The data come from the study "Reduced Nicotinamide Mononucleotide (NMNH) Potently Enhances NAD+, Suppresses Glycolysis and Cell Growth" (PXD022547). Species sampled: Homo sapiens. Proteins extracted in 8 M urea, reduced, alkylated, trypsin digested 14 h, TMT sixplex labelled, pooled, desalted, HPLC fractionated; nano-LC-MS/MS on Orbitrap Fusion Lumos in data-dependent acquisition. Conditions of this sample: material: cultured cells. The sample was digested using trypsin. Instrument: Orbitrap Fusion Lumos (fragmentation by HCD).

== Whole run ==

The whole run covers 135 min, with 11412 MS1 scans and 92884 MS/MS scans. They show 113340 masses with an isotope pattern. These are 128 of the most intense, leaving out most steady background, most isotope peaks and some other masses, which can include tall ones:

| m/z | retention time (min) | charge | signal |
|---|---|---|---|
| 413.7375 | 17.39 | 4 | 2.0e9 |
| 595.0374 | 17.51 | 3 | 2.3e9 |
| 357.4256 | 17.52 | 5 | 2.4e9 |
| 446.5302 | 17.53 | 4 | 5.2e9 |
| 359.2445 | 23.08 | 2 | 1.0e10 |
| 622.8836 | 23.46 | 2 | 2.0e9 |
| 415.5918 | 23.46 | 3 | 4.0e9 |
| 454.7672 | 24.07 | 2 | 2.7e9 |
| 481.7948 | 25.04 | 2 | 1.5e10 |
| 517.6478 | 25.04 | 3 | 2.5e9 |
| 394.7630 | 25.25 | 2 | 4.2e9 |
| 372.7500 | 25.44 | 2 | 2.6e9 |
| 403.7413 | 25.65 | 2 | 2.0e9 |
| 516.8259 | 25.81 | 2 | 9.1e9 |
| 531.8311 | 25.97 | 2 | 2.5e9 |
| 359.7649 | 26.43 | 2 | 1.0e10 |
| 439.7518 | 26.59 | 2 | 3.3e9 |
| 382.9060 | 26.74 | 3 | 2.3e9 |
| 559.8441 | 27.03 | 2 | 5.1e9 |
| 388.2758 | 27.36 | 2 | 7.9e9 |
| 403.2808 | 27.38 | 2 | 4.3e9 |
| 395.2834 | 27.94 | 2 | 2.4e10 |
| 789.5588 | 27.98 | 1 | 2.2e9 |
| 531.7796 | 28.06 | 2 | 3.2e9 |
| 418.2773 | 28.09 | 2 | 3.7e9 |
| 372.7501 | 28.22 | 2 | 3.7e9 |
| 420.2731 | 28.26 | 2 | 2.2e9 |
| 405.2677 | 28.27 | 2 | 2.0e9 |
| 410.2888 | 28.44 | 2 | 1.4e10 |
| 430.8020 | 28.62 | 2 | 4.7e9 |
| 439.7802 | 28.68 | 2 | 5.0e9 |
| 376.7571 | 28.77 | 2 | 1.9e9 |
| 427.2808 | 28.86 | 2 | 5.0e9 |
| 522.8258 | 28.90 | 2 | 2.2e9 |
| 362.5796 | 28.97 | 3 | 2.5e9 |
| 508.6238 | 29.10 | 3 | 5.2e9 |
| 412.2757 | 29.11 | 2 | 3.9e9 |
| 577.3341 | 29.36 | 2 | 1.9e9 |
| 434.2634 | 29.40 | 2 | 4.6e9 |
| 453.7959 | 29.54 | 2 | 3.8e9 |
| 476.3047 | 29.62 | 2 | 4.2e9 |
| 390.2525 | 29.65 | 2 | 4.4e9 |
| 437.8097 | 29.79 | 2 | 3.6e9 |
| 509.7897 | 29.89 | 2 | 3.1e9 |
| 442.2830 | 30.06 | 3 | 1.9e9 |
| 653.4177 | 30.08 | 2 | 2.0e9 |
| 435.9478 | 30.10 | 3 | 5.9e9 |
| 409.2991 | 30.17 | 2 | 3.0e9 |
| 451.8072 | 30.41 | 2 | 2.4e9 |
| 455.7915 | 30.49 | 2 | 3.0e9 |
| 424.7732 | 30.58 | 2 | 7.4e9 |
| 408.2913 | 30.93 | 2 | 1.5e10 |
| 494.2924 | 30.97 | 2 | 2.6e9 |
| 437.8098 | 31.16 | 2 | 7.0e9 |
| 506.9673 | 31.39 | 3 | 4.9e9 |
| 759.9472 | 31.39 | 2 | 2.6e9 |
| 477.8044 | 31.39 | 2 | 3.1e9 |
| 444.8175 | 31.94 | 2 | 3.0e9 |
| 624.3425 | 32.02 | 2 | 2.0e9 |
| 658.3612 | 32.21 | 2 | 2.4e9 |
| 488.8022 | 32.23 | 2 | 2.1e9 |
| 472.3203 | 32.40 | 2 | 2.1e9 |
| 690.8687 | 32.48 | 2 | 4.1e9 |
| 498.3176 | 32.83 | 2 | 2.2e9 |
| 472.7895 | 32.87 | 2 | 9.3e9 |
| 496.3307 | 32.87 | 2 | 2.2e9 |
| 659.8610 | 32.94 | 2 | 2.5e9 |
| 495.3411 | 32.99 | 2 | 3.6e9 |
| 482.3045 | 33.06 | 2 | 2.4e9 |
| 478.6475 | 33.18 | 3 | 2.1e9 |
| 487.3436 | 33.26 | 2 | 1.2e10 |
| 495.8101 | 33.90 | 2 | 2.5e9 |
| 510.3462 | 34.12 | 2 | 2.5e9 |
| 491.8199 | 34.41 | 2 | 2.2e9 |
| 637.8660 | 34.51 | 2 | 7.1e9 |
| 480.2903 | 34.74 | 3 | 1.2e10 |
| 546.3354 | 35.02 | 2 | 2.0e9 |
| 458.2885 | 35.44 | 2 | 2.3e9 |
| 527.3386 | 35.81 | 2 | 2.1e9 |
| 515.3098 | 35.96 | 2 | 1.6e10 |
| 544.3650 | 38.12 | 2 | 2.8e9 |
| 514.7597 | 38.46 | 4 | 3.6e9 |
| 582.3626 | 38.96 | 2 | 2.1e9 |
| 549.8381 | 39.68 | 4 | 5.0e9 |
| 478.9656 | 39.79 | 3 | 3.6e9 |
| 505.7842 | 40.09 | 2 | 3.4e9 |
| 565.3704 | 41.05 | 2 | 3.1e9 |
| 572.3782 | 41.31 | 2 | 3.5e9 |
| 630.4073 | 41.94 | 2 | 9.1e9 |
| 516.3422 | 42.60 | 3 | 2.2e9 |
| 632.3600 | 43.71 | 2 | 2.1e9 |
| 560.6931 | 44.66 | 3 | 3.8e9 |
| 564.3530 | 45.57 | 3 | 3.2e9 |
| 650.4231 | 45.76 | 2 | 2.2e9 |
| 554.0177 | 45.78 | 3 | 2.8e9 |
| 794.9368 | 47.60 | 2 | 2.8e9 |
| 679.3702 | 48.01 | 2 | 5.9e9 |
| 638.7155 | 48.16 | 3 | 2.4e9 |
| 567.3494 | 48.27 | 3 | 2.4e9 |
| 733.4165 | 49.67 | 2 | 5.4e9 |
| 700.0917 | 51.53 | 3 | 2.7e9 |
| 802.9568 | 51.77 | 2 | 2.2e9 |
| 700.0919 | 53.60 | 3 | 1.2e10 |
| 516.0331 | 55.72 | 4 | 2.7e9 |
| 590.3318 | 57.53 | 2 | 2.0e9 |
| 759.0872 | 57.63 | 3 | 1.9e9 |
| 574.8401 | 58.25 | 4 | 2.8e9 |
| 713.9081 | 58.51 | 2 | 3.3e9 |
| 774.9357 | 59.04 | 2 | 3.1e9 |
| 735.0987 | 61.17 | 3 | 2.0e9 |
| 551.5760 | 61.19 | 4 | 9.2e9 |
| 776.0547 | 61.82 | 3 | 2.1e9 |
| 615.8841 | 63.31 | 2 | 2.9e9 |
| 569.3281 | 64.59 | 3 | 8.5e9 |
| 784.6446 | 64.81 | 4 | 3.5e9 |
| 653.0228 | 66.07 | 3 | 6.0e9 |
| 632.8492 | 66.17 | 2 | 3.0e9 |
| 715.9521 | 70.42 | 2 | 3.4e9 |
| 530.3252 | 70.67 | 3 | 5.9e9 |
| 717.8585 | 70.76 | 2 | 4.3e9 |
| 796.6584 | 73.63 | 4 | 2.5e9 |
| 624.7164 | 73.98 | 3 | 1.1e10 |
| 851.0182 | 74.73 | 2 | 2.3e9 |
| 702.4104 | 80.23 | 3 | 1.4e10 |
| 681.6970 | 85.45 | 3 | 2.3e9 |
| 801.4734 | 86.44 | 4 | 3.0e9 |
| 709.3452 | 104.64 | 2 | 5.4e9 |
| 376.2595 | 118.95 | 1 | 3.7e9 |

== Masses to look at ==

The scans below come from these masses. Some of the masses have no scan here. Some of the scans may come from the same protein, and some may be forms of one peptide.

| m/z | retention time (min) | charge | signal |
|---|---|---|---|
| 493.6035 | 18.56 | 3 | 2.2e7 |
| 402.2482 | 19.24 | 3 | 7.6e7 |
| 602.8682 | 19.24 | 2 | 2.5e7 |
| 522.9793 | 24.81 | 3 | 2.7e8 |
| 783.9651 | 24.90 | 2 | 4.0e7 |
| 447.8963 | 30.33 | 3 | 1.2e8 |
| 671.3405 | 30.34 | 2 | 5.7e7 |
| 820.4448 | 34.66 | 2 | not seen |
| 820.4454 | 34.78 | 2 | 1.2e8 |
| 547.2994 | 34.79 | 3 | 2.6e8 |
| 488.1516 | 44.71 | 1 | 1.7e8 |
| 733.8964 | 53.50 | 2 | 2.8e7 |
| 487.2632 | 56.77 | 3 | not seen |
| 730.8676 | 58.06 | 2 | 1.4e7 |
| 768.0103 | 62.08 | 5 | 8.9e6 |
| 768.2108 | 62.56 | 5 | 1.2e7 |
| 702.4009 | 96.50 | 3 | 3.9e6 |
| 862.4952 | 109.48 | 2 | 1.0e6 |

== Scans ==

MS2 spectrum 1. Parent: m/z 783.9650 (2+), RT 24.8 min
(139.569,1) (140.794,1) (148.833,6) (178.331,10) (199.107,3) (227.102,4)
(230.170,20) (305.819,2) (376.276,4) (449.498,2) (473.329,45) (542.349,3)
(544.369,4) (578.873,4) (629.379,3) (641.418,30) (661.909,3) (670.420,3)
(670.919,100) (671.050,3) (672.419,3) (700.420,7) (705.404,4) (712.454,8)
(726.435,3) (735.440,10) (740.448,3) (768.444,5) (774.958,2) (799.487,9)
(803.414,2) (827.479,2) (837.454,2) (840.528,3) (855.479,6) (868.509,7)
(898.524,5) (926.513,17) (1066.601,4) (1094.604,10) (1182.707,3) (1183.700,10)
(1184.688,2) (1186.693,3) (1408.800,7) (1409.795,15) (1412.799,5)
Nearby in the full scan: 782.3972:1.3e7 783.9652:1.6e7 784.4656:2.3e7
Assignment: PEPSK(tmt)SAPAPK(tmt), confident
From: Histone H2B type 1-N (H2BC15, Q99877) (or a close relative)
Peak assignments:
(139.569,1)(unassigned) (140.794,1)(unassigned) (148.833,6)(unassigned) (178.331,10)(unassigned) (199.107,3)(a2) (227.102,4)(b2)
(230.170,20)(intact tag) (305.819,2)(unassigned) (376.276,4)(y1) (449.498,2)(unassigned) (473.329,45)(y2) (542.349,3)(internal PSK(tmt))
(544.369,4)(y3) (578.873,4)(y7²⁺) (629.379,3)(internal PSK(tmt)S) (641.418,30)(y4) (661.909,3)(y9-H2O²⁺) (670.420,3)(unassigned)
(670.919,100)(y9²⁺) (671.050,3)(unassigned) (672.419,3)(unassigned) (700.420,7)(internal PSK(tmt)SA) (705.404,4)(unassigned) (712.454,8)(y5)
(726.435,3)(y10-H2O²⁺) (735.440,10)(y10²⁺) (740.448,3)(a5) (768.444,5)(b5) (774.958,2)(parent-H2O²⁺) (799.487,9)(y6)
(803.414,2)(unassigned) (827.479,2)(a6) (837.454,2)(unassigned) (840.528,3)(unassigned) (855.479,6)(b6) (868.509,7)(unassigned)
(898.524,5)(a7) (926.513,17)(b7) (1066.601,4)(unassigned) (1094.604,10)(b9) (1182.707,3)(unassigned) (1183.700,10)(unassigned)
(1184.688,2)(unassigned) (1186.693,3)(unassigned) (1408.800,7)(unassigned) (1409.795,15)(unassigned) (1412.799,5)(unassigned)

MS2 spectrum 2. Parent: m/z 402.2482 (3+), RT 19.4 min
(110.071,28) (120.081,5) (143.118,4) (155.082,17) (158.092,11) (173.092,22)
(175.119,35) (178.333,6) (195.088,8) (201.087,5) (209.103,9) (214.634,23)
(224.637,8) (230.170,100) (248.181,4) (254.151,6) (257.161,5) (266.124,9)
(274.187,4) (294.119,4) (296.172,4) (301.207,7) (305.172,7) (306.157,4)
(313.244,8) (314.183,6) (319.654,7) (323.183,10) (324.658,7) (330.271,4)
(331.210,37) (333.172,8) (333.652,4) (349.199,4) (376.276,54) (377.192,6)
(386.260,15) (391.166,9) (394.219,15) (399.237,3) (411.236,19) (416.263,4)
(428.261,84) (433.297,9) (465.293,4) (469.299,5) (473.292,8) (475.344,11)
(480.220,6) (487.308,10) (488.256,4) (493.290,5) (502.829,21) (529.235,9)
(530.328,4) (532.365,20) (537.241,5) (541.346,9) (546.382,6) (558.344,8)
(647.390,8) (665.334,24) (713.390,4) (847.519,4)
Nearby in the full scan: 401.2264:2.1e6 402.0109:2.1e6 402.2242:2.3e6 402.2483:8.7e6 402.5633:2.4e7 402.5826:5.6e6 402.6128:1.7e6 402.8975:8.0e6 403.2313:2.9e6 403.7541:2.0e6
Assignment: (tmt)-QSIDVGK(tmt), probable
From: Adrenodoxin, mitochondrial (FDX1, P10109)
Peak assignments:
(110.071,28)(unassigned) (120.081,5)(unassigned) (143.118,4)(unassigned) (155.082,17)(unassigned) (158.092,11)(unassigned) (173.092,22)(unassigned)
(175.119,35)(unassigned) (178.333,6)(unassigned) (195.088,8)(unassigned) (201.087,5)(unassigned) (209.103,9)(unassigned) (214.634,23)(unassigned)
(224.637,8)(unassigned) (230.170,100)(intact tag) (248.181,4)(unassigned) (254.151,6)(unassigned) (257.161,5)(unassigned) (266.124,9)(unassigned)
(274.187,4)(unassigned) (294.119,4)(unassigned) (296.172,4)(unassigned) (301.207,7)(unassigned) (305.172,7)(unassigned) (306.157,4)(unassigned)
(313.244,8)(unassigned) (314.183,6)(unassigned) (319.654,7)(unassigned) (323.183,10)(unassigned) (324.658,7)(unassigned) (330.271,4)(unassigned)
(331.210,37)(unassigned) (333.172,8)(unassigned) (333.652,4)(unassigned) (349.199,4)(unassigned) (376.276,54)(y1) (377.192,6)(unassigned)
(386.260,15)(unassigned) (391.166,9)(unassigned) (394.219,15)(unassigned) (399.237,3)(unassigned) (411.236,19)(unassigned) (416.263,4)(unassigned)
(428.261,84)(unassigned) (433.297,9)(y2) (465.293,4)(unassigned) (469.299,5)(unassigned) (473.292,8)(unassigned) (475.344,11)(unassigned)
(480.220,6)(unassigned) (487.308,10)(unassigned) (488.256,4)(unassigned) (493.290,5)(unassigned) (502.829,21)(unassigned) (529.235,9)(unassigned)
(530.328,4)(unassigned) (532.365,20)(y3) (537.241,5)(unassigned) (541.346,9)(unassigned) (546.382,6)(unassigned) (558.344,8)(b3)
(647.390,8)(y4) (665.334,24)(unassigned) (713.390,4)(unassigned) (847.519,4)(unassigned)

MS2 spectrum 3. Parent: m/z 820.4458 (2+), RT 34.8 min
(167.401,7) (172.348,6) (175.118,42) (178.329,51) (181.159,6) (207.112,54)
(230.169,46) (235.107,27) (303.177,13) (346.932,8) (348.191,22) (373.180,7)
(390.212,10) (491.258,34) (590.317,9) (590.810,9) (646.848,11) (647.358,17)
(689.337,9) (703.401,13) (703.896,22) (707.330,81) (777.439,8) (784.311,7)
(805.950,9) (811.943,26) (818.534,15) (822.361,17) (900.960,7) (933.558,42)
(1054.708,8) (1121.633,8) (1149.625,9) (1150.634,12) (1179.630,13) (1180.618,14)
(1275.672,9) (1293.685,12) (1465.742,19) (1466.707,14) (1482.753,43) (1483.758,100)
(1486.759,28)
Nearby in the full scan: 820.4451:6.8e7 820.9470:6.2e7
Assignment: SFLLK(tmt)DSETSQR, confident
From: Serine hydroxymethyltransferase, mitochondrial (SHMT2, P34897)
Peak assignments:
(167.401,7)(unassigned) (172.348,6)(unassigned) (175.118,42)(y1) (178.329,51)(unassigned) (181.159,6)(unassigned) (207.112,54)(a2)
(230.169,46)(intact tag) (235.107,27)(b2) (303.177,13)(y2) (346.932,8)(unassigned) (348.191,22)(b3) (373.180,7)(y3-NH3)
(390.212,10)(y3) (491.258,34)(y4) (590.317,9)(y8²⁺) (590.810,9)(unassigned) (646.848,11)(y9²⁺) (647.358,17)(unassigned)
(689.337,9)(unassigned) (703.401,13)(y10²⁺) (703.896,22)(unassigned) (707.330,81)(y6) (777.439,8)(unassigned) (784.311,7)(unassigned)
(805.950,9)(unassigned) (811.943,26)(parent-NH3²⁺) (818.534,15)(b5) (822.361,17)(y7) (900.960,7)(unassigned) (933.558,42)(b6)
(1054.708,8)(unassigned) (1121.633,8)(a8) (1149.625,9)(b8) (1150.634,12)(b8 isotope) (1179.630,13)(y8) (1180.618,14)(unassigned)
(1275.672,9)(y9-NH3) (1293.685,12)(unassigned) (1465.742,19)(unassigned) (1466.707,14)(unassigned) (1482.753,43)(unassigned) (1483.758,100)(unassigned)
(1486.759,28)(unassigned)

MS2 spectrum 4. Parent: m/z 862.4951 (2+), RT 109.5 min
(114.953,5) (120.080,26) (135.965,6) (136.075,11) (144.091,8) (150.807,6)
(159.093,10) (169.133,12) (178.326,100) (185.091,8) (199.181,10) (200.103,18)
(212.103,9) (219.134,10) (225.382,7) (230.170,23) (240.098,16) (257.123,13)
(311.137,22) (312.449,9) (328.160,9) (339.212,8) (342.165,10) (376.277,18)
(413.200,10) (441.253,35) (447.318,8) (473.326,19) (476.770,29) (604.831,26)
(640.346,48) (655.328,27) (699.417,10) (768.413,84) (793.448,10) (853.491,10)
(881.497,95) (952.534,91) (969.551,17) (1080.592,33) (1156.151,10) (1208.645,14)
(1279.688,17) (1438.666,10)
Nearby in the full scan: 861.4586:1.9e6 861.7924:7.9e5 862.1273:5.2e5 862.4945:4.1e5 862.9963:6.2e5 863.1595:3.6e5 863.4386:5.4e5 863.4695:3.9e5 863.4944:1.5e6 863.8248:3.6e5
Assignment: (tmt)-FYDLLAQQAILSL, confident
From: Nucleoporin Nup37 (NUP37, Q8NFH4)
Peak assignments:
(114.953,5)(unassigned) (120.080,26)(F immonium) (135.965,6)(unassigned) (136.075,11)(Y immonium) (144.091,8)(unassigned) (150.807,6)(unassigned)
(159.093,10)(unassigned) (169.133,12)(unassigned) (178.326,100)(unassigned) (185.091,8)(unassigned) (199.181,10)(unassigned) (200.103,18)(internal AQ)
(212.103,9)(unassigned) (219.134,10)(y2) (225.382,7)(unassigned) (230.170,23)(intact tag) (240.098,16)(unassigned) (257.123,13)(internal QQ)
(311.137,22)(unassigned) (312.449,9)(unassigned) (328.160,9)(internal AQQ) (339.212,8)(unassigned) (342.165,10)(unassigned) (376.277,18)(unassigned)
(413.200,10)(unassigned) (441.253,35)(unassigned) (447.318,8)(unassigned) (473.326,19)(unassigned) (476.770,29)(unassigned) (604.831,26)(unassigned)
(640.346,48)(unassigned) (655.328,27)(b3) (699.417,10)(unassigned) (768.413,84)(b4) (793.448,10)(unassigned) (853.491,10)(parent-H2O²⁺)
(881.497,95)(b5) (952.534,91)(b6) (969.551,17)(unassigned) (1080.592,33)(b7) (1156.151,10)(unassigned) (1208.645,14)(b8)
(1279.688,17)(b9) (1438.666,10)(unassigned)

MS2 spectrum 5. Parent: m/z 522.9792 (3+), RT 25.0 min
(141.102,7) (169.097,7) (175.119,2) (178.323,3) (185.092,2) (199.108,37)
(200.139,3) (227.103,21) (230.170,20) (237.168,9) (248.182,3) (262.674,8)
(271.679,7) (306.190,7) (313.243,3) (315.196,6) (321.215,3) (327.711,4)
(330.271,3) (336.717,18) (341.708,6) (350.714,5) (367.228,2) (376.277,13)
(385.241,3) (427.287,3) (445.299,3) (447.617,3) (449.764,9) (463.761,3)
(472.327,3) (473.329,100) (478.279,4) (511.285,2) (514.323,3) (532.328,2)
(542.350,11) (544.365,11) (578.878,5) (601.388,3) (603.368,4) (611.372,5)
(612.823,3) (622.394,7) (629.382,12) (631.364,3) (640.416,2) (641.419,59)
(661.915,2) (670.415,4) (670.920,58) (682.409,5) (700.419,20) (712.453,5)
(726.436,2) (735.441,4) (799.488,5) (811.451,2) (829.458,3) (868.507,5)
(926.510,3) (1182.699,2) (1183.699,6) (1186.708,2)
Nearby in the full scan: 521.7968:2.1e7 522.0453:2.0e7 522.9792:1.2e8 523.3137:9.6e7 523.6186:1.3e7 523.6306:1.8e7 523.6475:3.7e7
Same neutral mass as scan 1, in a different charge state and at about the same time. The peaks in common include scan 1's y2, y3, y4, y5, y6, y7²⁺, y9²⁺ and y10²⁺.
Assignment: PEPSK(tmt)SAPAPK(tmt), confident
From: Histone H2B type 1-N (H2BC15, Q99877) (or a close relative)
Peak assignments:
(141.102,7)(internal AP-CO) (169.097,7)(internal AP) (175.119,2)(unassigned) (178.323,3)(unassigned) (185.092,2)(internal PS) (199.108,37)(a2)
(200.139,3)(unassigned) (227.103,21)(b2) (230.170,20)(intact tag) (237.168,9)(y2²⁺) (248.182,3)(unassigned) (262.674,8)(unassigned)
(271.679,7)(unassigned) (306.190,7)(unassigned) (313.243,3)(unassigned) (315.196,6)(unassigned) (321.215,3)(y4²⁺) (327.711,4)(unassigned)
(330.271,3)(unassigned) (336.717,18)(unassigned) (341.708,6)(unassigned) (350.714,5)(unassigned) (367.228,2)(unassigned) (376.277,13)(y1)
(385.241,3)(unassigned) (427.287,3)(internal SK(tmt)-H2O) (445.299,3)(internal SK(tmt)) (447.617,3)(y9³⁺) (449.764,9)(unassigned) (463.761,3)(b7²⁺)
(472.327,3)(unassigned) (473.329,100)(y2) (478.279,4)(unassigned) (511.285,2)(unassigned) (514.323,3)(internal SK(tmt)S-H2O) (532.328,2)(internal SK(tmt)S)
(542.350,11)(internal PSK(tmt)) (544.365,11)(y3) (578.878,5)(y7²⁺) (601.388,3)(unassigned) (603.368,4)(internal SK(tmt)SA) (611.372,5)(unassigned)
(612.823,3)(unassigned) (622.394,7)(y8²⁺) (629.382,12)(internal PSK(tmt)S) (631.364,3)(unassigned) (640.416,2)(unassigned) (641.419,59)(y4)
(661.915,2)(y9-H2O²⁺) (670.415,4)(unassigned) (670.920,58)(y9²⁺) (682.409,5)(unassigned) (700.419,20)(internal PSK(tmt)SA) (712.453,5)(y5)
(726.436,2)(y10-H2O²⁺) (735.441,4)(y10²⁺) (799.488,5)(y6) (811.451,2)(unassigned) (829.458,3)(unassigned) (868.507,5)(unassigned)
(926.510,3)(b7) (1182.699,2)(unassigned) (1183.699,6)(unassigned) (1186.708,2)(unassigned)

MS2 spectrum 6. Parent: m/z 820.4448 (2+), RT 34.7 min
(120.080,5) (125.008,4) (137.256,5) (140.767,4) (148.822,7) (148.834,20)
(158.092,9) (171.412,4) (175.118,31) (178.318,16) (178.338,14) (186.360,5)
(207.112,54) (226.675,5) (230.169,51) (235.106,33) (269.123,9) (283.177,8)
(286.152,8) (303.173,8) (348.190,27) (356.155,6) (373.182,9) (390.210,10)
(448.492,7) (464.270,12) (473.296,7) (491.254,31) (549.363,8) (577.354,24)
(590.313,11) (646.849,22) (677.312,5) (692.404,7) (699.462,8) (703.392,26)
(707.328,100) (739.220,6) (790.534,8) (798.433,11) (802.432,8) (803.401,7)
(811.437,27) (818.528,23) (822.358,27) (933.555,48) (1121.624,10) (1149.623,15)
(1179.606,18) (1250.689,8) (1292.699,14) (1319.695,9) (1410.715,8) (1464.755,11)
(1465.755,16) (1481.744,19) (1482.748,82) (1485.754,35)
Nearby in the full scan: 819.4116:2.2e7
The same precursor as scan 3 and at about the same time. Shared peaks include that scan's y3, y4, y6, y7, y8, y8²⁺, y9²⁺ and y10²⁺.
Assignment: SFLLK(tmt)DSETSQR, confident
From: Serine hydroxymethyltransferase, mitochondrial (SHMT2, P34897)
Peak assignments:
(120.080,5)(F immonium) (125.008,4)(unassigned) (137.256,5)(unassigned) (140.767,4)(unassigned) (148.822,7)(unassigned) (148.834,20)(unassigned)
(158.092,9)(y1-NH3) (171.412,4)(unassigned) (175.118,31)(y1) (178.318,16)(unassigned) (178.338,14)(unassigned) (186.360,5)(unassigned)
(207.112,54)(a2) (226.675,5)(unassigned) (230.169,51)(intact tag) (235.106,33)(b2) (269.123,9)(unassigned) (283.177,8)(unassigned)
(286.152,8)(y2-NH3) (303.173,8)(y2) (348.190,27)(b3) (356.155,6)(unassigned) (373.182,9)(y3-NH3) (390.210,10)(y3)
(448.492,7)(unassigned) (464.270,12)(unassigned) (473.296,7)(unassigned) (491.254,31)(y4) (549.363,8)(unassigned) (577.354,24)(unassigned)
(590.313,11)(y8²⁺) (646.849,22)(y9²⁺) (677.312,5)(unassigned) (692.404,7)(unassigned) (699.462,8)(unassigned) (703.392,26)(y10²⁺)
(707.328,100)(y6) (739.220,6)(unassigned) (790.534,8)(a5) (798.433,11)(unassigned) (802.432,8)(unassigned) (803.401,7)(unassigned)
(811.437,27)(parent-H2O²⁺) (818.528,23)(b5) (822.358,27)(y7) (933.555,48)(b6) (1121.624,10)(unassigned) (1149.623,15)(b8)
(1179.606,18)(y8) (1250.689,8)(b9) (1292.699,14)(y9) (1319.695,9)(b10-H2O) (1410.715,8)(unassigned) (1464.755,11)(unassigned)
(1465.755,16)(b11) (1481.744,19)(unassigned) (1482.748,82)(unassigned) (1485.754,35)(unassigned)

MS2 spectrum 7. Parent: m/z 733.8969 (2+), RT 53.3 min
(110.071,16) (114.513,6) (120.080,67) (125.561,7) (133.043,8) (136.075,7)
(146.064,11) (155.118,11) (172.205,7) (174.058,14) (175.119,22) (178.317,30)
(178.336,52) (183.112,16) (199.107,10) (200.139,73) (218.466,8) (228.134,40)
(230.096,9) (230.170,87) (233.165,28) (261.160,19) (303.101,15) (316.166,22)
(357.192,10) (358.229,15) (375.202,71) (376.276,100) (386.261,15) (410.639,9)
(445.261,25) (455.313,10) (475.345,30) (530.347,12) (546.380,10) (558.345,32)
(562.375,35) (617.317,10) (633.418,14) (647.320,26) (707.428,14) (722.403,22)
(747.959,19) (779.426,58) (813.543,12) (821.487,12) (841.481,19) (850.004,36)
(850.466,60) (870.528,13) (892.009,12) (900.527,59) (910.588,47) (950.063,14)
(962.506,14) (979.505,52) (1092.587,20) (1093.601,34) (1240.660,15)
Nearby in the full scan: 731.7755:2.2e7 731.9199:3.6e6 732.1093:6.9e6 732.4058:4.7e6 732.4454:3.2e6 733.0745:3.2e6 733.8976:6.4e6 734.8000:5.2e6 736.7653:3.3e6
Assignment: NLFIEAGC(cam)SVK(tmt), confident
From: Polypyrimidine tract-binding protein 3 (PTBP3, O95758)
Peak assignments:
(110.071,16)(unassigned) (114.513,6)(unassigned) (120.080,67)(F immonium) (125.561,7)(unassigned) (133.043,8)(C(cam) immonium) (136.075,7)(unassigned)
(146.064,11)(unassigned) (155.118,11)(unassigned) (172.205,7)(unassigned) (174.058,14)(unassigned) (175.119,22)(unassigned) (178.317,30)(unassigned)
(178.336,52)(unassigned) (183.112,16)(unassigned) (199.107,10)(unassigned) (200.139,73)(a2) (218.466,8)(unassigned) (228.134,40)(b2)
(230.096,9)(unassigned) (230.170,87)(intact tag) (233.165,28)(internal LF-CO) (261.160,19)(internal LF) (303.101,15)(unassigned) (316.166,22)(unassigned)
(357.192,10)(b3-H2O) (358.229,15)(unassigned) (375.202,71)(b3) (376.276,100)(y1) (386.261,15)(unassigned) (410.639,9)(unassigned)
(445.261,25)(unassigned) (455.313,10)(unassigned) (475.345,30)(y2) (530.347,12)(unassigned) (546.380,10)(unassigned) (558.345,32)(unassigned)
(562.375,35)(y3) (617.317,10)(unassigned) (633.418,14)(unassigned) (647.320,26)(unassigned) (707.428,14)(unassigned) (722.403,22)(y4)
(747.959,19)(unassigned) (779.426,58)(y5) (813.543,12)(unassigned) (821.487,12)(unassigned) (841.481,19)(unassigned) (850.004,36)(unassigned)
(850.466,60)(y6) (870.528,13)(unassigned) (892.009,12)(unassigned) (900.527,59)(unassigned) (910.588,47)(unassigned) (950.063,14)(unassigned)
(962.506,14)(unassigned) (979.505,52)(y7) (1092.587,20)(y8) (1093.601,34)(unassigned) (1240.660,15)(unassigned)

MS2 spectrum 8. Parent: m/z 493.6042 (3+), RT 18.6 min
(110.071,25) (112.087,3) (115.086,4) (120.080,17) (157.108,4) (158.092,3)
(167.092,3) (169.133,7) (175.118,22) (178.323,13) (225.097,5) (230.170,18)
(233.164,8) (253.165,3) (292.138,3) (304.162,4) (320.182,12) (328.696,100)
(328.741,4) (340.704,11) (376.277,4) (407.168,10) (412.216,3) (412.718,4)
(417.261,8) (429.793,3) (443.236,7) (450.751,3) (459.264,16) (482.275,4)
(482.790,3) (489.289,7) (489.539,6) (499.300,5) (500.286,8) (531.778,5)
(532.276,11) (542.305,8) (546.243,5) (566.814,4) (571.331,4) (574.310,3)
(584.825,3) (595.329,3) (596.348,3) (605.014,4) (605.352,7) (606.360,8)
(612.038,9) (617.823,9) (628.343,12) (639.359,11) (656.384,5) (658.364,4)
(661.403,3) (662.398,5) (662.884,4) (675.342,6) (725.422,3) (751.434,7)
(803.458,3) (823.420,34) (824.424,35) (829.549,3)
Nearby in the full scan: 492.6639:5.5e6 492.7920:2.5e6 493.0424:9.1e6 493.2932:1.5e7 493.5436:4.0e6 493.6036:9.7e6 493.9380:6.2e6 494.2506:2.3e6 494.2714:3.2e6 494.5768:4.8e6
Assignment: none found

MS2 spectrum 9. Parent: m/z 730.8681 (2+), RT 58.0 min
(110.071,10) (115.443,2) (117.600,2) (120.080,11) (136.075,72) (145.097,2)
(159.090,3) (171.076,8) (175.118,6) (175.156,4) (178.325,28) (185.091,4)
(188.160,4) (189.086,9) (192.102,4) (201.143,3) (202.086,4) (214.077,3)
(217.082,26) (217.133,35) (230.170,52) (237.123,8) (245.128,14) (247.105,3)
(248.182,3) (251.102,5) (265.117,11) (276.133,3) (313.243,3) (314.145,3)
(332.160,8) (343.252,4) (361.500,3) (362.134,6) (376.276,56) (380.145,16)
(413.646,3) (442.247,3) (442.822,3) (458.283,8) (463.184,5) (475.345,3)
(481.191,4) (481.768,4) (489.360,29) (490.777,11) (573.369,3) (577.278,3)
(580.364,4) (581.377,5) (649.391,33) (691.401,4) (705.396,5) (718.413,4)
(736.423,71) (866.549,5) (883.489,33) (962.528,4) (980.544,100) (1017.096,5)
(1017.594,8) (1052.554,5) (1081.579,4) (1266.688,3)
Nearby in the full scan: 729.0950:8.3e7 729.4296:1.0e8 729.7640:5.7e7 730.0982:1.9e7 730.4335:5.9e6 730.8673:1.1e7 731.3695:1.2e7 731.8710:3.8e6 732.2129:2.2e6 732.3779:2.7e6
Assignment: TDYTPFSC(cam)LK(tmt), confident
From: DNA primase large subunit (PRIM2, P49643)
Peak assignments:
(110.071,10)(unassigned) (115.443,2)(unassigned) (117.600,2)(unassigned) (120.080,11)(F immonium) (136.075,72)(Y immonium) (145.097,2)(unassigned)
(159.090,3)(unassigned) (171.076,8)(unassigned) (175.118,6)(unassigned) (175.156,4)(unassigned) (178.325,28)(unassigned) (185.091,4)(unassigned)
(188.160,4)(unassigned) (189.086,9)(a2) (192.102,4)(unassigned) (201.143,3)(unassigned) (202.086,4)(unassigned) (214.077,3)(unassigned)
(217.082,26)(b2) (217.133,35)(internal PF-CO) (230.170,52)(intact tag) (237.123,8)(internal YT-CO) (245.128,14)(internal PF) (247.105,3)(unassigned)
(248.182,3)(unassigned) (251.102,5)(unassigned) (265.117,11)(internal YT) (276.133,3)(unassigned) (313.243,3)(unassigned) (314.145,3)(unassigned)
(332.160,8)(internal PFS) (343.252,4)(unassigned) (361.500,3)(unassigned) (362.134,6)(b3-H2O) (376.276,56)(y1) (380.145,16)(b3)
(413.646,3)(unassigned) (442.247,3)(y5²⁺) (442.822,3)(unassigned) (458.283,8)(unassigned) (463.184,5)(b4-H2O) (475.345,3)(unassigned)
(481.191,4)(b4) (481.768,4)(y6-H2O²⁺) (489.360,29)(y2) (490.777,11)(y6²⁺) (573.369,3)(unassigned) (577.278,3)(unassigned)
(580.364,4)(unassigned) (581.377,5)(unassigned) (649.391,33)(y3) (691.401,4)(unassigned) (705.396,5)(unassigned) (718.413,4)(y4-H2O)
(736.423,71)(y4) (866.549,5)(unassigned) (883.489,33)(y5) (962.528,4)(y6-H2O) (980.544,100)(y6) (1017.096,5)(unassigned)
(1017.594,8)(unassigned) (1052.554,5)(unassigned) (1081.579,4)(unassigned) (1266.688,3)(unassigned)

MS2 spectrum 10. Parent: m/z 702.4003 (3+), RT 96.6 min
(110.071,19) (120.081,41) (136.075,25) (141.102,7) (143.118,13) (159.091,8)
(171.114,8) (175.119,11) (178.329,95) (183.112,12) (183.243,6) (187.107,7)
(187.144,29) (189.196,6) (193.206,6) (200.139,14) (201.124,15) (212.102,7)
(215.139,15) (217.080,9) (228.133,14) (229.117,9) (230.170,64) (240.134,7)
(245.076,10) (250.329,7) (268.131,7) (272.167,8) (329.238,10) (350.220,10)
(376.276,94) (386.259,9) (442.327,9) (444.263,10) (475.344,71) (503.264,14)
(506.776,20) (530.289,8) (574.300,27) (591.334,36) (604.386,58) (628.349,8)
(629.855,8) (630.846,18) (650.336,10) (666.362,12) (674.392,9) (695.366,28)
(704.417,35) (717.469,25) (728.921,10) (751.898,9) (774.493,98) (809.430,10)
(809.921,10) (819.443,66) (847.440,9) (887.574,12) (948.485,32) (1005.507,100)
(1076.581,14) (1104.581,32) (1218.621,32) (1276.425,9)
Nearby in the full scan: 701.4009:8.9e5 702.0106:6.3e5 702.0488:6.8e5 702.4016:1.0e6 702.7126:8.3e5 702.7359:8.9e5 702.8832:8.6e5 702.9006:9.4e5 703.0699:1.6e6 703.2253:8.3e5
Assignment: (tmt)-VDFIDEGVNIGLEVK(tmt), confident
From: Serine hydroxymethyltransferase, mitochondrial (SHMT2, P34897)
Peak assignments:
(110.071,19)(unassigned) (120.081,41)(F immonium) (136.075,25)(unassigned) (141.102,7)(unassigned) (143.118,13)(internal IG-CO) (159.091,8)(unassigned)
(171.114,8)(internal IG) (175.119,11)(unassigned) (178.329,95)(unassigned) (183.112,12)(unassigned) (183.243,6)(unassigned) (187.107,7)(unassigned)
(187.144,29)(unassigned) (189.196,6)(unassigned) (193.206,6)(unassigned) (200.139,14)(internal NI-CO) (201.124,15)(internal ID-CO) (212.102,7)(unassigned)
(215.139,15)(unassigned) (217.080,9)(internal DE-CO) (228.133,14)(internal NI) (229.117,9)(internal ID) (230.170,64)(intact tag) (240.134,7)(unassigned)
(245.076,10)(internal DE) (250.329,7)(unassigned) (268.131,7)(unassigned) (272.167,8)(unassigned) (329.238,10)(b1) (350.220,10)(unassigned)
(376.276,94)(y1) (386.259,9)(unassigned) (442.327,9)(unassigned) (444.263,10)(b2) (475.344,71)(y2) (503.264,14)(unassigned)
(506.776,20)(unassigned) (530.289,8)(unassigned) (574.300,27)(unassigned) (591.334,36)(b3) (604.386,58)(y3) (628.349,8)(unassigned)
(629.855,8)(unassigned) (630.846,18)(unassigned) (650.336,10)(unassigned) (666.362,12)(unassigned) (674.392,9)(unassigned) (695.366,28)(unassigned)
(704.417,35)(b4) (717.469,25)(y4) (728.921,10)(unassigned) (751.898,9)(unassigned) (774.493,98)(y5) (809.430,10)(unassigned)
(809.921,10)(unassigned) (819.443,66)(b5) (847.440,9)(unassigned) (887.574,12)(y6) (948.485,32)(b6) (1005.507,100)(b7)
(1076.581,14)(a8) (1104.581,32)(b8) (1218.621,32)(b9) (1276.425,9)(unassigned)

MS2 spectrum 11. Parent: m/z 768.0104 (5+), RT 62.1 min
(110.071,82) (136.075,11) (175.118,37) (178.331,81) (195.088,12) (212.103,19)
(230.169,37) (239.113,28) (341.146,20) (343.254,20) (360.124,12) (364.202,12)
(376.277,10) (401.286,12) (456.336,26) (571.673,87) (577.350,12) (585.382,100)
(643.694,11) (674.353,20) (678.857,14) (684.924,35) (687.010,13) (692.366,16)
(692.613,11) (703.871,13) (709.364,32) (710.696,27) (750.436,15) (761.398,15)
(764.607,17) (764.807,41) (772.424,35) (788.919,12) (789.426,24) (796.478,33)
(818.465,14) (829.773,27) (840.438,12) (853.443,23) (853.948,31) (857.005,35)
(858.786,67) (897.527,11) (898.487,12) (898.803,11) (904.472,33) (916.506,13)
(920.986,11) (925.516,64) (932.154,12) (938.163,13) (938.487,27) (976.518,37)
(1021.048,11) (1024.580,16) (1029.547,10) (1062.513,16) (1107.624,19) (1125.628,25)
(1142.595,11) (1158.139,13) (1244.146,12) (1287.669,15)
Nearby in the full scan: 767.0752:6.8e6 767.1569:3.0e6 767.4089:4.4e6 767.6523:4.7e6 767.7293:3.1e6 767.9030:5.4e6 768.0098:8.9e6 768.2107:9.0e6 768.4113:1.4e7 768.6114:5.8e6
Assignment: (tmt)-IIEPNEVTHSGDTGVETDGRMPPK(tmt)VTSELLR, confident
From: Isoform 3 of Xaa-Pro aminopeptidase 1 (XPNPEP1, Q9NQW7-3)
Peak assignments:
(110.071,82)(H immonium) (136.075,11)(unassigned) (175.118,37)(y1) (178.331,81)(unassigned) (195.088,12)(unassigned) (212.103,19)(internal PN)
(230.169,37)(intact tag) (239.113,28)(internal TH) (341.146,20)(internal EPN) (343.254,20)(b1) (360.124,12)(unassigned) (364.202,12)(unassigned)
(376.277,10)(unassigned) (401.286,12)(y3) (456.336,26)(b2) (571.673,87)(y13³⁺) (577.350,12)(unassigned) (585.382,100)(b3)
(643.694,11)(y15³⁺) (674.353,20)(unassigned) (678.857,14)(unassigned) (684.924,35)(y10²⁺) (687.010,13)(unassigned) (692.366,16)(unassigned)
(692.613,11)(unassigned) (703.871,13)(b11²⁺) (709.364,32)(unassigned) (710.696,27)(unassigned) (750.436,15)(y11²⁺) (761.398,15)(b12²⁺)
(764.607,17)(parent-NH3⁵⁺) (764.807,41)(parent-NH3⁵⁺ isotope) (772.424,35)(y19³⁺) (788.919,12)(unassigned) (789.426,24)(unassigned) (796.478,33)(b5)
(818.465,14)(unassigned) (829.773,27)(y21³⁺) (840.438,12)(b14²⁺) (853.443,23)(unassigned) (853.948,31)(unassigned) (857.005,35)(y13²⁺)
(858.786,67)(y22³⁺) (897.527,11)(a6) (898.487,12)(unassigned) (898.803,11)(unassigned) (904.472,33)(y23³⁺) (916.506,13)(unassigned)
(920.986,11)(unassigned) (925.516,64)(b6) (932.154,12)(unassigned) (938.163,13)(y24³⁺) (938.487,27)(unassigned) (976.518,37)(unassigned)
(1021.048,11)(y16-NH3²⁺) (1024.580,16)(b7) (1029.547,10)(y16²⁺) (1062.513,16)(b18²⁺) (1107.624,19)(y18²⁺) (1125.628,25)(b8)
(1142.595,11)(unassigned) (1158.139,13)(y19²⁺) (1244.146,12)(y21²⁺) (1287.669,15)(y22²⁺)

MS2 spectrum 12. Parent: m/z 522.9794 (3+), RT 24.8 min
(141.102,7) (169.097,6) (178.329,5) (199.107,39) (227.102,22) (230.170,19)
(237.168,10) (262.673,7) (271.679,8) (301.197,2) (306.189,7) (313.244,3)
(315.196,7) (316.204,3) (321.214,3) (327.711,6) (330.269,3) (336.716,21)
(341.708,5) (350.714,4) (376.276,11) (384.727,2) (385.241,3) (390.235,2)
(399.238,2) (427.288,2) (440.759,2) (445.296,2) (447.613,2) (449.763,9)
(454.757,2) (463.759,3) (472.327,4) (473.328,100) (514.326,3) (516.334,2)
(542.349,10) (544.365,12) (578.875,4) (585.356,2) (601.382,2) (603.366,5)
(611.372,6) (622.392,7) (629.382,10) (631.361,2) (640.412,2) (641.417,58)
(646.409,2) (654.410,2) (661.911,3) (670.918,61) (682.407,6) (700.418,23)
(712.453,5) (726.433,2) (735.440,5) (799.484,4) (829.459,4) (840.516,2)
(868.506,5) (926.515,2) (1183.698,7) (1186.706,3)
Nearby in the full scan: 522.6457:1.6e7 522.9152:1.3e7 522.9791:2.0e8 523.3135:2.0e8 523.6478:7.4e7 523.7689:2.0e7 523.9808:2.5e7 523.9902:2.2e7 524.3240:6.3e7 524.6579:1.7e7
The same precursor as scan 5 and at about the same time. Recurring here: that scan's y4²⁺, y5, y6, y7²⁺, y8²⁺, y9²⁺, y9³⁺ and y10²⁺.
Assignment: PEPSK(tmt)SAPAPK(tmt), confident
From: Histone H2B type 1-N (H2BC15, Q99877) (or a close relative)
Peak assignments:
(141.102,7)(internal AP-CO) (169.097,6)(internal AP) (178.329,5)(unassigned) (199.107,39)(a2) (227.102,22)(b2) (230.170,19)(intact tag)
(237.168,10)(y2²⁺) (262.673,7)(unassigned) (271.679,8)(unassigned) (301.197,2)(unassigned) (306.189,7)(unassigned) (313.244,3)(unassigned)
(315.196,7)(unassigned) (316.204,3)(unassigned) (321.214,3)(y4²⁺) (327.711,6)(unassigned) (330.269,3)(unassigned) (336.716,21)(unassigned)
(341.708,5)(unassigned) (350.714,4)(unassigned) (376.276,11)(y1) (384.727,2)(b5²⁺) (385.241,3)(unassigned) (390.235,2)(unassigned)
(399.238,2)(unassigned) (427.288,2)(internal SK(tmt)-H2O) (440.759,2)(unassigned) (445.296,2)(internal SK(tmt)) (447.613,2)(y9³⁺) (449.763,9)(unassigned)
(454.757,2)(b7-H2O²⁺) (463.759,3)(b7²⁺) (472.327,4)(unassigned) (473.328,100)(y2) (514.326,3)(unassigned) (516.334,2)(internal K(tmt)SA)
(542.349,10)(internal PSK(tmt)) (544.365,12)(y3) (578.875,4)(y7²⁺) (585.356,2)(unassigned) (601.382,2)(unassigned) (603.366,5)(internal SK(tmt)SA)
(611.372,6)(unassigned) (622.392,7)(y8²⁺) (629.382,10)(internal PSK(tmt)S) (631.361,2)(unassigned) (640.412,2)(unassigned) (641.417,58)(y4)
(646.409,2)(unassigned) (654.410,2)(unassigned) (661.911,3)(y9-H2O²⁺) (670.918,61)(y9²⁺) (682.407,6)(unassigned) (700.418,23)(internal PSK(tmt)SA)
(712.453,5)(y5) (726.433,2)(y10-H2O²⁺) (735.440,5)(y10²⁺) (799.484,4)(y6) (829.459,4)(unassigned) (840.516,2)(unassigned)
(868.506,5)(unassigned) (926.515,2)(b7) (1183.698,7)(unassigned) (1186.706,3)(unassigned)

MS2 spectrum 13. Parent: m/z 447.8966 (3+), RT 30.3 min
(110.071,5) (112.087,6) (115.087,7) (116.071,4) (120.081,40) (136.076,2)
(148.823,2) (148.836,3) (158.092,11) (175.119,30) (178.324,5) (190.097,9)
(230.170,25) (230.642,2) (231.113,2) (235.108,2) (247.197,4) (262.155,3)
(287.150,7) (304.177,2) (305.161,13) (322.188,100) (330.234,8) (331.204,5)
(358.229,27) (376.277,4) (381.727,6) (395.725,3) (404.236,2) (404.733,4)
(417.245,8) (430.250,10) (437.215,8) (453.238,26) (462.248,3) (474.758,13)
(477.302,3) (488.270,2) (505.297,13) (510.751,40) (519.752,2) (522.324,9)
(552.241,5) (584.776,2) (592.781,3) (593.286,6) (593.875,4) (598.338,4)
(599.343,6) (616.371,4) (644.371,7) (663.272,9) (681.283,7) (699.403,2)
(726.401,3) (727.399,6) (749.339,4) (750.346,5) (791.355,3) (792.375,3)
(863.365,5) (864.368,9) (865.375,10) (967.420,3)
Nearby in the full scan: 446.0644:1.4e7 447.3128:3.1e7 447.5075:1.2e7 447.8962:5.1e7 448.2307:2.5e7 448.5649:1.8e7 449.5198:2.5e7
Assignment: (tmt)-QFREDDFR, confident
From: Serine hydroxymethyltransferase, mitochondrial (SHMT2, P34897)
Peak assignments:
(110.071,5)(unassigned) (112.087,6)(R-NH3 immonium) (115.087,7)(unassigned) (116.071,4)(unassigned) (120.081,40)(F immonium) (136.076,2)(unassigned)
(148.823,2)(unassigned) (148.836,3)(unassigned) (158.092,11)(y1-NH3) (175.119,30)(y1) (178.324,5)(unassigned) (190.097,9)(unassigned)
(230.170,25)(intact tag) (230.642,2)(unassigned) (231.113,2)(unassigned) (235.108,2)(unassigned) (247.197,4)(unassigned) (262.155,3)(unassigned)
(287.150,7)(unassigned) (304.177,2)(y2-H2O) (305.161,13)(y2-NH3) (322.188,100)(y2) (330.234,8)(a1) (331.204,5)(b3²⁺)
(358.229,27)(b1) (376.277,4)(unassigned) (381.727,6)(unassigned) (395.725,3)(b4²⁺) (404.236,2)(unassigned) (404.733,4)(unassigned)
(417.245,8)(unassigned) (430.250,10)(unassigned) (437.215,8)(y3) (453.238,26)(b5²⁺) (462.248,3)(unassigned) (474.758,13)(unassigned)
(477.302,3)(a2) (488.270,2)(b2-NH3) (505.297,13)(b2) (510.751,40)(b6²⁺) (519.752,2)(unassigned) (522.324,9)(unassigned)
(552.241,5)(y4) (584.776,2)(unassigned) (592.781,3)(unassigned) (593.286,6)(unassigned) (593.875,4)(unassigned) (598.338,4)(unassigned)
(599.343,6)(unassigned) (616.371,4)(unassigned) (644.371,7)(b3-NH3) (663.272,9)(y5-H2O) (681.283,7)(y5) (699.403,2)(unassigned)
(726.401,3)(unassigned) (727.399,6)(unassigned) (749.339,4)(unassigned) (750.346,5)(unassigned) (791.355,3)(unassigned) (792.375,3)(unassigned)
(863.365,5)(unassigned) (864.368,9)(unassigned) (865.375,10)(unassigned) (967.420,3)(y7-NH3)

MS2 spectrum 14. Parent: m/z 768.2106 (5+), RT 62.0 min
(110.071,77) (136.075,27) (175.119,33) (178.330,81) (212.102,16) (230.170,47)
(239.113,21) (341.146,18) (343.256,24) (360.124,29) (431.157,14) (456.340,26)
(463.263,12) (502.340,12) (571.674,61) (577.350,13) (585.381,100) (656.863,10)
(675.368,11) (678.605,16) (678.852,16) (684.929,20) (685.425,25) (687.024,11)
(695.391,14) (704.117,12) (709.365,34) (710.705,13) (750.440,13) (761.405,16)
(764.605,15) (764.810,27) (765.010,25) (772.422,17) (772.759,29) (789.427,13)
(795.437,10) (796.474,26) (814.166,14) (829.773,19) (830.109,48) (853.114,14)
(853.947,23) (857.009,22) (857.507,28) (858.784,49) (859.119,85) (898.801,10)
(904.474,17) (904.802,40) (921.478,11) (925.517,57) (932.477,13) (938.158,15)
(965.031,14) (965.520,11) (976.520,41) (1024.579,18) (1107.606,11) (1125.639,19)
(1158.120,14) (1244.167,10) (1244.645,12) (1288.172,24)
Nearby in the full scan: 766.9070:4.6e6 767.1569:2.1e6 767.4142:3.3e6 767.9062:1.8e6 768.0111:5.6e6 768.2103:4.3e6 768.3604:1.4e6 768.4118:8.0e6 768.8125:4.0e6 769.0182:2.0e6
Assignment: (tmt)-IIEPNEVTHSGDTGVETDGRMPPK(tmt)VTSELLR with an M+1 precursor, confident
From: Isoform 3 of Xaa-Pro aminopeptidase 1 (XPNPEP1, Q9NQW7-3)
Peak assignments:
(110.071,77)(H immonium) (136.075,27)(unassigned) (175.119,33)(y1) (178.330,81)(unassigned) (212.102,16)(internal PN) (230.170,47)(intact tag)
(239.113,21)(internal TH) (341.146,18)(internal EPN) (343.256,24)(b1) (360.124,29)(unassigned) (431.157,14)(unassigned) (456.340,26)(b2)
(463.263,12)(unassigned) (502.340,12)(unassigned) (571.674,61)(y13³⁺) (577.350,13)(unassigned) (585.381,100)(b3) (656.863,10)(unassigned)
(675.368,11)(b10²⁺) (678.605,16)(unassigned) (678.852,16)(unassigned) (684.929,20)(y10²⁺) (685.425,25)(y10²⁺ isotope) (687.024,11)(unassigned)
(695.391,14)(unassigned) (704.117,12)(unassigned) (709.365,34)(unassigned) (710.705,13)(unassigned) (750.440,13)(y11²⁺) (761.405,16)(b12²⁺)
(764.605,15)(parent-NH3⁵⁺) (764.810,27)(parent-NH3⁵⁺ isotope) (765.010,25)(parent-NH3⁵⁺ 2nd isotope) (772.422,17)(y19³⁺) (772.759,29)(y19³⁺ isotope) (789.427,13)(unassigned)
(795.437,10)(unassigned) (796.474,26)(b5) (814.166,14)(unassigned) (829.773,19)(y21³⁺) (830.109,48)(y21³⁺ isotope) (853.114,14)(unassigned)
(853.947,23)(unassigned) (857.009,22)(y13²⁺) (857.507,28)(y13²⁺ isotope) (858.784,49)(y22³⁺) (859.119,85)(y22³⁺ isotope) (898.801,10)(unassigned)
(904.474,17)(y23³⁺) (904.802,40)(y23³⁺ isotope) (921.478,11)(unassigned) (925.517,57)(b6) (932.477,13)(unassigned) (938.158,15)(y24³⁺)
(965.031,14)(y15²⁺) (965.520,11)(unassigned) (976.520,41)(unassigned) (1024.579,18)(b7) (1107.606,11)(y18²⁺) (1125.639,19)(b8)
(1158.120,14)(y19²⁺) (1244.167,10)(y21²⁺) (1244.645,12)(unassigned) (1288.172,24)(unassigned)

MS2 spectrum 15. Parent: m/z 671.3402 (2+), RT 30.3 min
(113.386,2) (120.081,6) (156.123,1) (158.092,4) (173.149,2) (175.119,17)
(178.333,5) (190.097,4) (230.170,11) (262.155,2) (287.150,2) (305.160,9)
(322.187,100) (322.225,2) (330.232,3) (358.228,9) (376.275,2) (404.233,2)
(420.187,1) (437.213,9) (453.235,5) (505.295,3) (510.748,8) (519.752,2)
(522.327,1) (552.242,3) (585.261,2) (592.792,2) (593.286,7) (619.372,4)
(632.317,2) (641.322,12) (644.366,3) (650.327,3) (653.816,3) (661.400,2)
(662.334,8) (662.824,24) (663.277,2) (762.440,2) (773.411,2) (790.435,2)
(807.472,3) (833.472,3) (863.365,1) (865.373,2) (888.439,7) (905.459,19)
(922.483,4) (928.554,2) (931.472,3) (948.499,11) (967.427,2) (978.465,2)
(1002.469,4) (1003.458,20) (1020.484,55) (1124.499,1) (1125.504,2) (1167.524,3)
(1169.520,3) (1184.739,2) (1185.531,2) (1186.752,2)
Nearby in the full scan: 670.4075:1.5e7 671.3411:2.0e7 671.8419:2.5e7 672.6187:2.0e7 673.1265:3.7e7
The same neutral mass as scan 13, at another charge and at about the same time. Recurring here: that scan's b1, b2, b5²⁺, b6²⁺, y1, y2, y3 and y4.
Assignment: (tmt)-QFREDDFR, confident
From: Serine hydroxymethyltransferase, mitochondrial (SHMT2, P34897)
Peak assignments:
(113.386,2)(unassigned) (120.081,6)(F immonium) (156.123,1)(unassigned) (158.092,4)(y1-NH3) (173.149,2)(unassigned) (175.119,17)(y1)
(178.333,5)(unassigned) (190.097,4)(unassigned) (230.170,11)(intact tag) (262.155,2)(unassigned) (287.150,2)(unassigned) (305.160,9)(y2-NH3)
(322.187,100)(y2) (322.225,2)(unassigned) (330.232,3)(a1) (358.228,9)(b1) (376.275,2)(unassigned) (404.233,2)(unassigned)
(420.187,1)(y3-NH3) (437.213,9)(y3) (453.235,5)(b5²⁺) (505.295,3)(b2) (510.748,8)(b6²⁺) (519.752,2)(unassigned)
(522.327,1)(unassigned) (552.242,3)(y4) (585.261,2)(unassigned) (592.792,2)(unassigned) (593.286,7)(unassigned) (619.372,4)(unassigned)
(632.317,2)(unassigned) (641.322,12)(unassigned) (644.366,3)(b3-NH3) (650.327,3)(unassigned) (653.816,3)(unassigned) (661.400,2)(b3)
(662.334,8)(parent-H2O²⁺) (662.824,24)(parent-NH3²⁺) (663.277,2)(y5-H2O) (762.440,2)(a4) (773.411,2)(b4-NH3) (790.435,2)(b4)
(807.472,3)(unassigned) (833.472,3)(unassigned) (863.365,1)(unassigned) (865.373,2)(unassigned) (888.439,7)(b5-NH3) (905.459,19)(b5)
(922.483,4)(unassigned) (928.554,2)(unassigned) (931.472,3)(unassigned) (948.499,11)(unassigned) (967.427,2)(y7-NH3) (978.465,2)(unassigned)
(1002.469,4)(b6-H2O) (1003.458,20)(b6-NH3) (1020.484,55)(b6) (1124.499,1)(unassigned) (1125.504,2)(unassigned) (1167.524,3)(unassigned)
(1169.520,3)(unassigned) (1184.739,2)(unassigned) (1185.531,2)(unassigned) (1186.752,2)(unassigned)

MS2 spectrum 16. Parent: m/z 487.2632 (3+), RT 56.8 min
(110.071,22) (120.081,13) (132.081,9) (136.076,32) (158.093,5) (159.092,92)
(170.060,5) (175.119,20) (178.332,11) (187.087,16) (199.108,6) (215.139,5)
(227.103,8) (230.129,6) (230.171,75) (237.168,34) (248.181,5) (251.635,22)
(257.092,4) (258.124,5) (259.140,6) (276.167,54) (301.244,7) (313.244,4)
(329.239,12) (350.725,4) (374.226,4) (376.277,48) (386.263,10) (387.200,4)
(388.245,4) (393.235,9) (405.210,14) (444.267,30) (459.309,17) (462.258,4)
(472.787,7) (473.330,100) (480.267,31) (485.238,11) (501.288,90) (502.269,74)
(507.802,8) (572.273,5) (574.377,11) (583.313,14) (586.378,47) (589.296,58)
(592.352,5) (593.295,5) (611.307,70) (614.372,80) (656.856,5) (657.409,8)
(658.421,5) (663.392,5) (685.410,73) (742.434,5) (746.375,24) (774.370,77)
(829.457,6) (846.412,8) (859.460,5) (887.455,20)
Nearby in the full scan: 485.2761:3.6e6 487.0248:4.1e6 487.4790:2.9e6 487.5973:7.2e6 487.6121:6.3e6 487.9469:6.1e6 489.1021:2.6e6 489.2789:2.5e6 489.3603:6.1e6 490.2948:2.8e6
Assignment: (tmt)-VDGIAWSPETR, confident
From: Nucleoporin Nup37 (NUP37, Q8NFH4)
Peak assignments:
(110.071,22)(unassigned) (120.081,13)(unassigned) (132.081,9)(unassigned) (136.076,32)(unassigned) (158.093,5)(y1-NH3) (159.092,92)(W immonium)
(170.060,5)(unassigned) (175.119,20)(y1) (178.332,11)(unassigned) (187.087,16)(unassigned) (199.108,6)(internal PE-CO) (215.139,5)(unassigned)
(227.103,8)(internal PE) (230.129,6)(internal AW-CO) (230.171,75)(intact tag) (237.168,34)(unassigned) (248.181,5)(unassigned) (251.635,22)(y4²⁺)
(257.092,4)(unassigned) (258.124,5)(internal AW) (259.140,6)(y2-NH3) (276.167,54)(y2) (301.244,7)(a1) (313.244,4)(unassigned)
(329.239,12)(b1) (350.725,4)(unassigned) (374.226,4)(unassigned) (376.277,48)(unassigned) (386.263,10)(unassigned) (387.200,4)(y3-H2O)
(388.245,4)(unassigned) (393.235,9)(unassigned) (405.210,14)(y3) (444.267,30)(b2) (459.309,17)(unassigned) (462.258,4)(unassigned)
(472.787,7)(unassigned) (473.330,100)(unassigned) (480.267,31)(unassigned) (485.238,11)(y4-NH3) (501.288,90)(b3) (502.269,74)(y4)
(507.802,8)(unassigned) (572.273,5)(y5-NH3) (574.377,11)(unassigned) (583.313,14)(unassigned) (586.378,47)(a4) (589.296,58)(y5)
(592.352,5)(unassigned) (593.295,5)(unassigned) (611.307,70)(unassigned) (614.372,80)(b4) (656.856,5)(unassigned) (657.409,8)(unassigned)
(658.421,5)(unassigned) (663.392,5)(unassigned) (685.410,73)(b5) (742.434,5)(unassigned) (746.375,24)(unassigned) (774.370,77)(unassigned)
(829.457,6)(unassigned) (846.412,8)(y7) (859.460,5)(unassigned) (887.455,20)(unassigned)

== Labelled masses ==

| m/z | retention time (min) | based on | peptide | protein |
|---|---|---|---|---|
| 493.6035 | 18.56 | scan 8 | no label | - |
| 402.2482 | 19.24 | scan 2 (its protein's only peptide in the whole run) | (tmt)-QSIDVGK(tmt) | FDX1 (rests on one peptide) |
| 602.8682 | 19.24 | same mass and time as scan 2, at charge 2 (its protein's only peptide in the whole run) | (tmt)-QSIDVGK(tmt) | FDX1 (rests on one peptide) |
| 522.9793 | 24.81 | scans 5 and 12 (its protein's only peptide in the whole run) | PEPSK(tmt)SAPAPK(tmt) | H2BC15 (or a close relative) (rests on one peptide) |
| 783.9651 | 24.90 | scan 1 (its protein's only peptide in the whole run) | PEPSK(tmt)SAPAPK(tmt) | H2BC15 (or a close relative) (rests on one peptide) |
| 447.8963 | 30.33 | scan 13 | (tmt)-QFREDDFR | SHMT2 |
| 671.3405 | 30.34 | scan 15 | (tmt)-QFREDDFR | SHMT2 |
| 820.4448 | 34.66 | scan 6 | SFLLK(tmt)DSETSQR | SHMT2 |
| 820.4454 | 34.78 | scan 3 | SFLLK(tmt)DSETSQR | SHMT2 |
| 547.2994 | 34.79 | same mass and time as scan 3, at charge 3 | SFLLK(tmt)DSETSQR | SHMT2 |
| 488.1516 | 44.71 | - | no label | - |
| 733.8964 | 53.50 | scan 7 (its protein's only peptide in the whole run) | NLFIEAGC(cam)SVK(tmt) | PTBP3 (rests on one peptide) |
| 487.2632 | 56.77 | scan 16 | (tmt)-VDGIAWSPETR | NUP37 |
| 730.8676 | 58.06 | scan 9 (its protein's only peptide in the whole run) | TDYTPFSC(cam)LK(tmt) | PRIM2 (rests on one peptide) |
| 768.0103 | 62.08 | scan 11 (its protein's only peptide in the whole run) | (tmt)-IIEPNEVTHSGDTGVETDGRMPPK(tmt)VTSELLR | XPNPEP1 (rests on one peptide) |
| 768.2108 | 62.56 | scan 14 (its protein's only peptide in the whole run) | (tmt)-IIEPNEVTHSGDTGVETDGRMPPK(tmt)VTSELLR with an M+1 precursor | XPNPEP1 (rests on one peptide) |
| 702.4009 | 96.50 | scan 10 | (tmt)-VDFIDEGVNIGLEVK(tmt) | SHMT2 |
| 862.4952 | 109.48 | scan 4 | (tmt)-FYDLLAQQAILSL | NUP37 |

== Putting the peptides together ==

- Scans 3, 6, 10, 13 and 15: 3 peptides of Serine hydroxymethyltransferase, mitochondrial (SHMT2, P34897). These scans cover residues 435-442, 445-459 and 470-481 of its 504 residues.
- Scans 4 and 16: 2 peptides of Nucleoporin Nup37 (NUP37, Q8NFH4). These scans cover residues 75-85 and 192-204 of its 326 residues.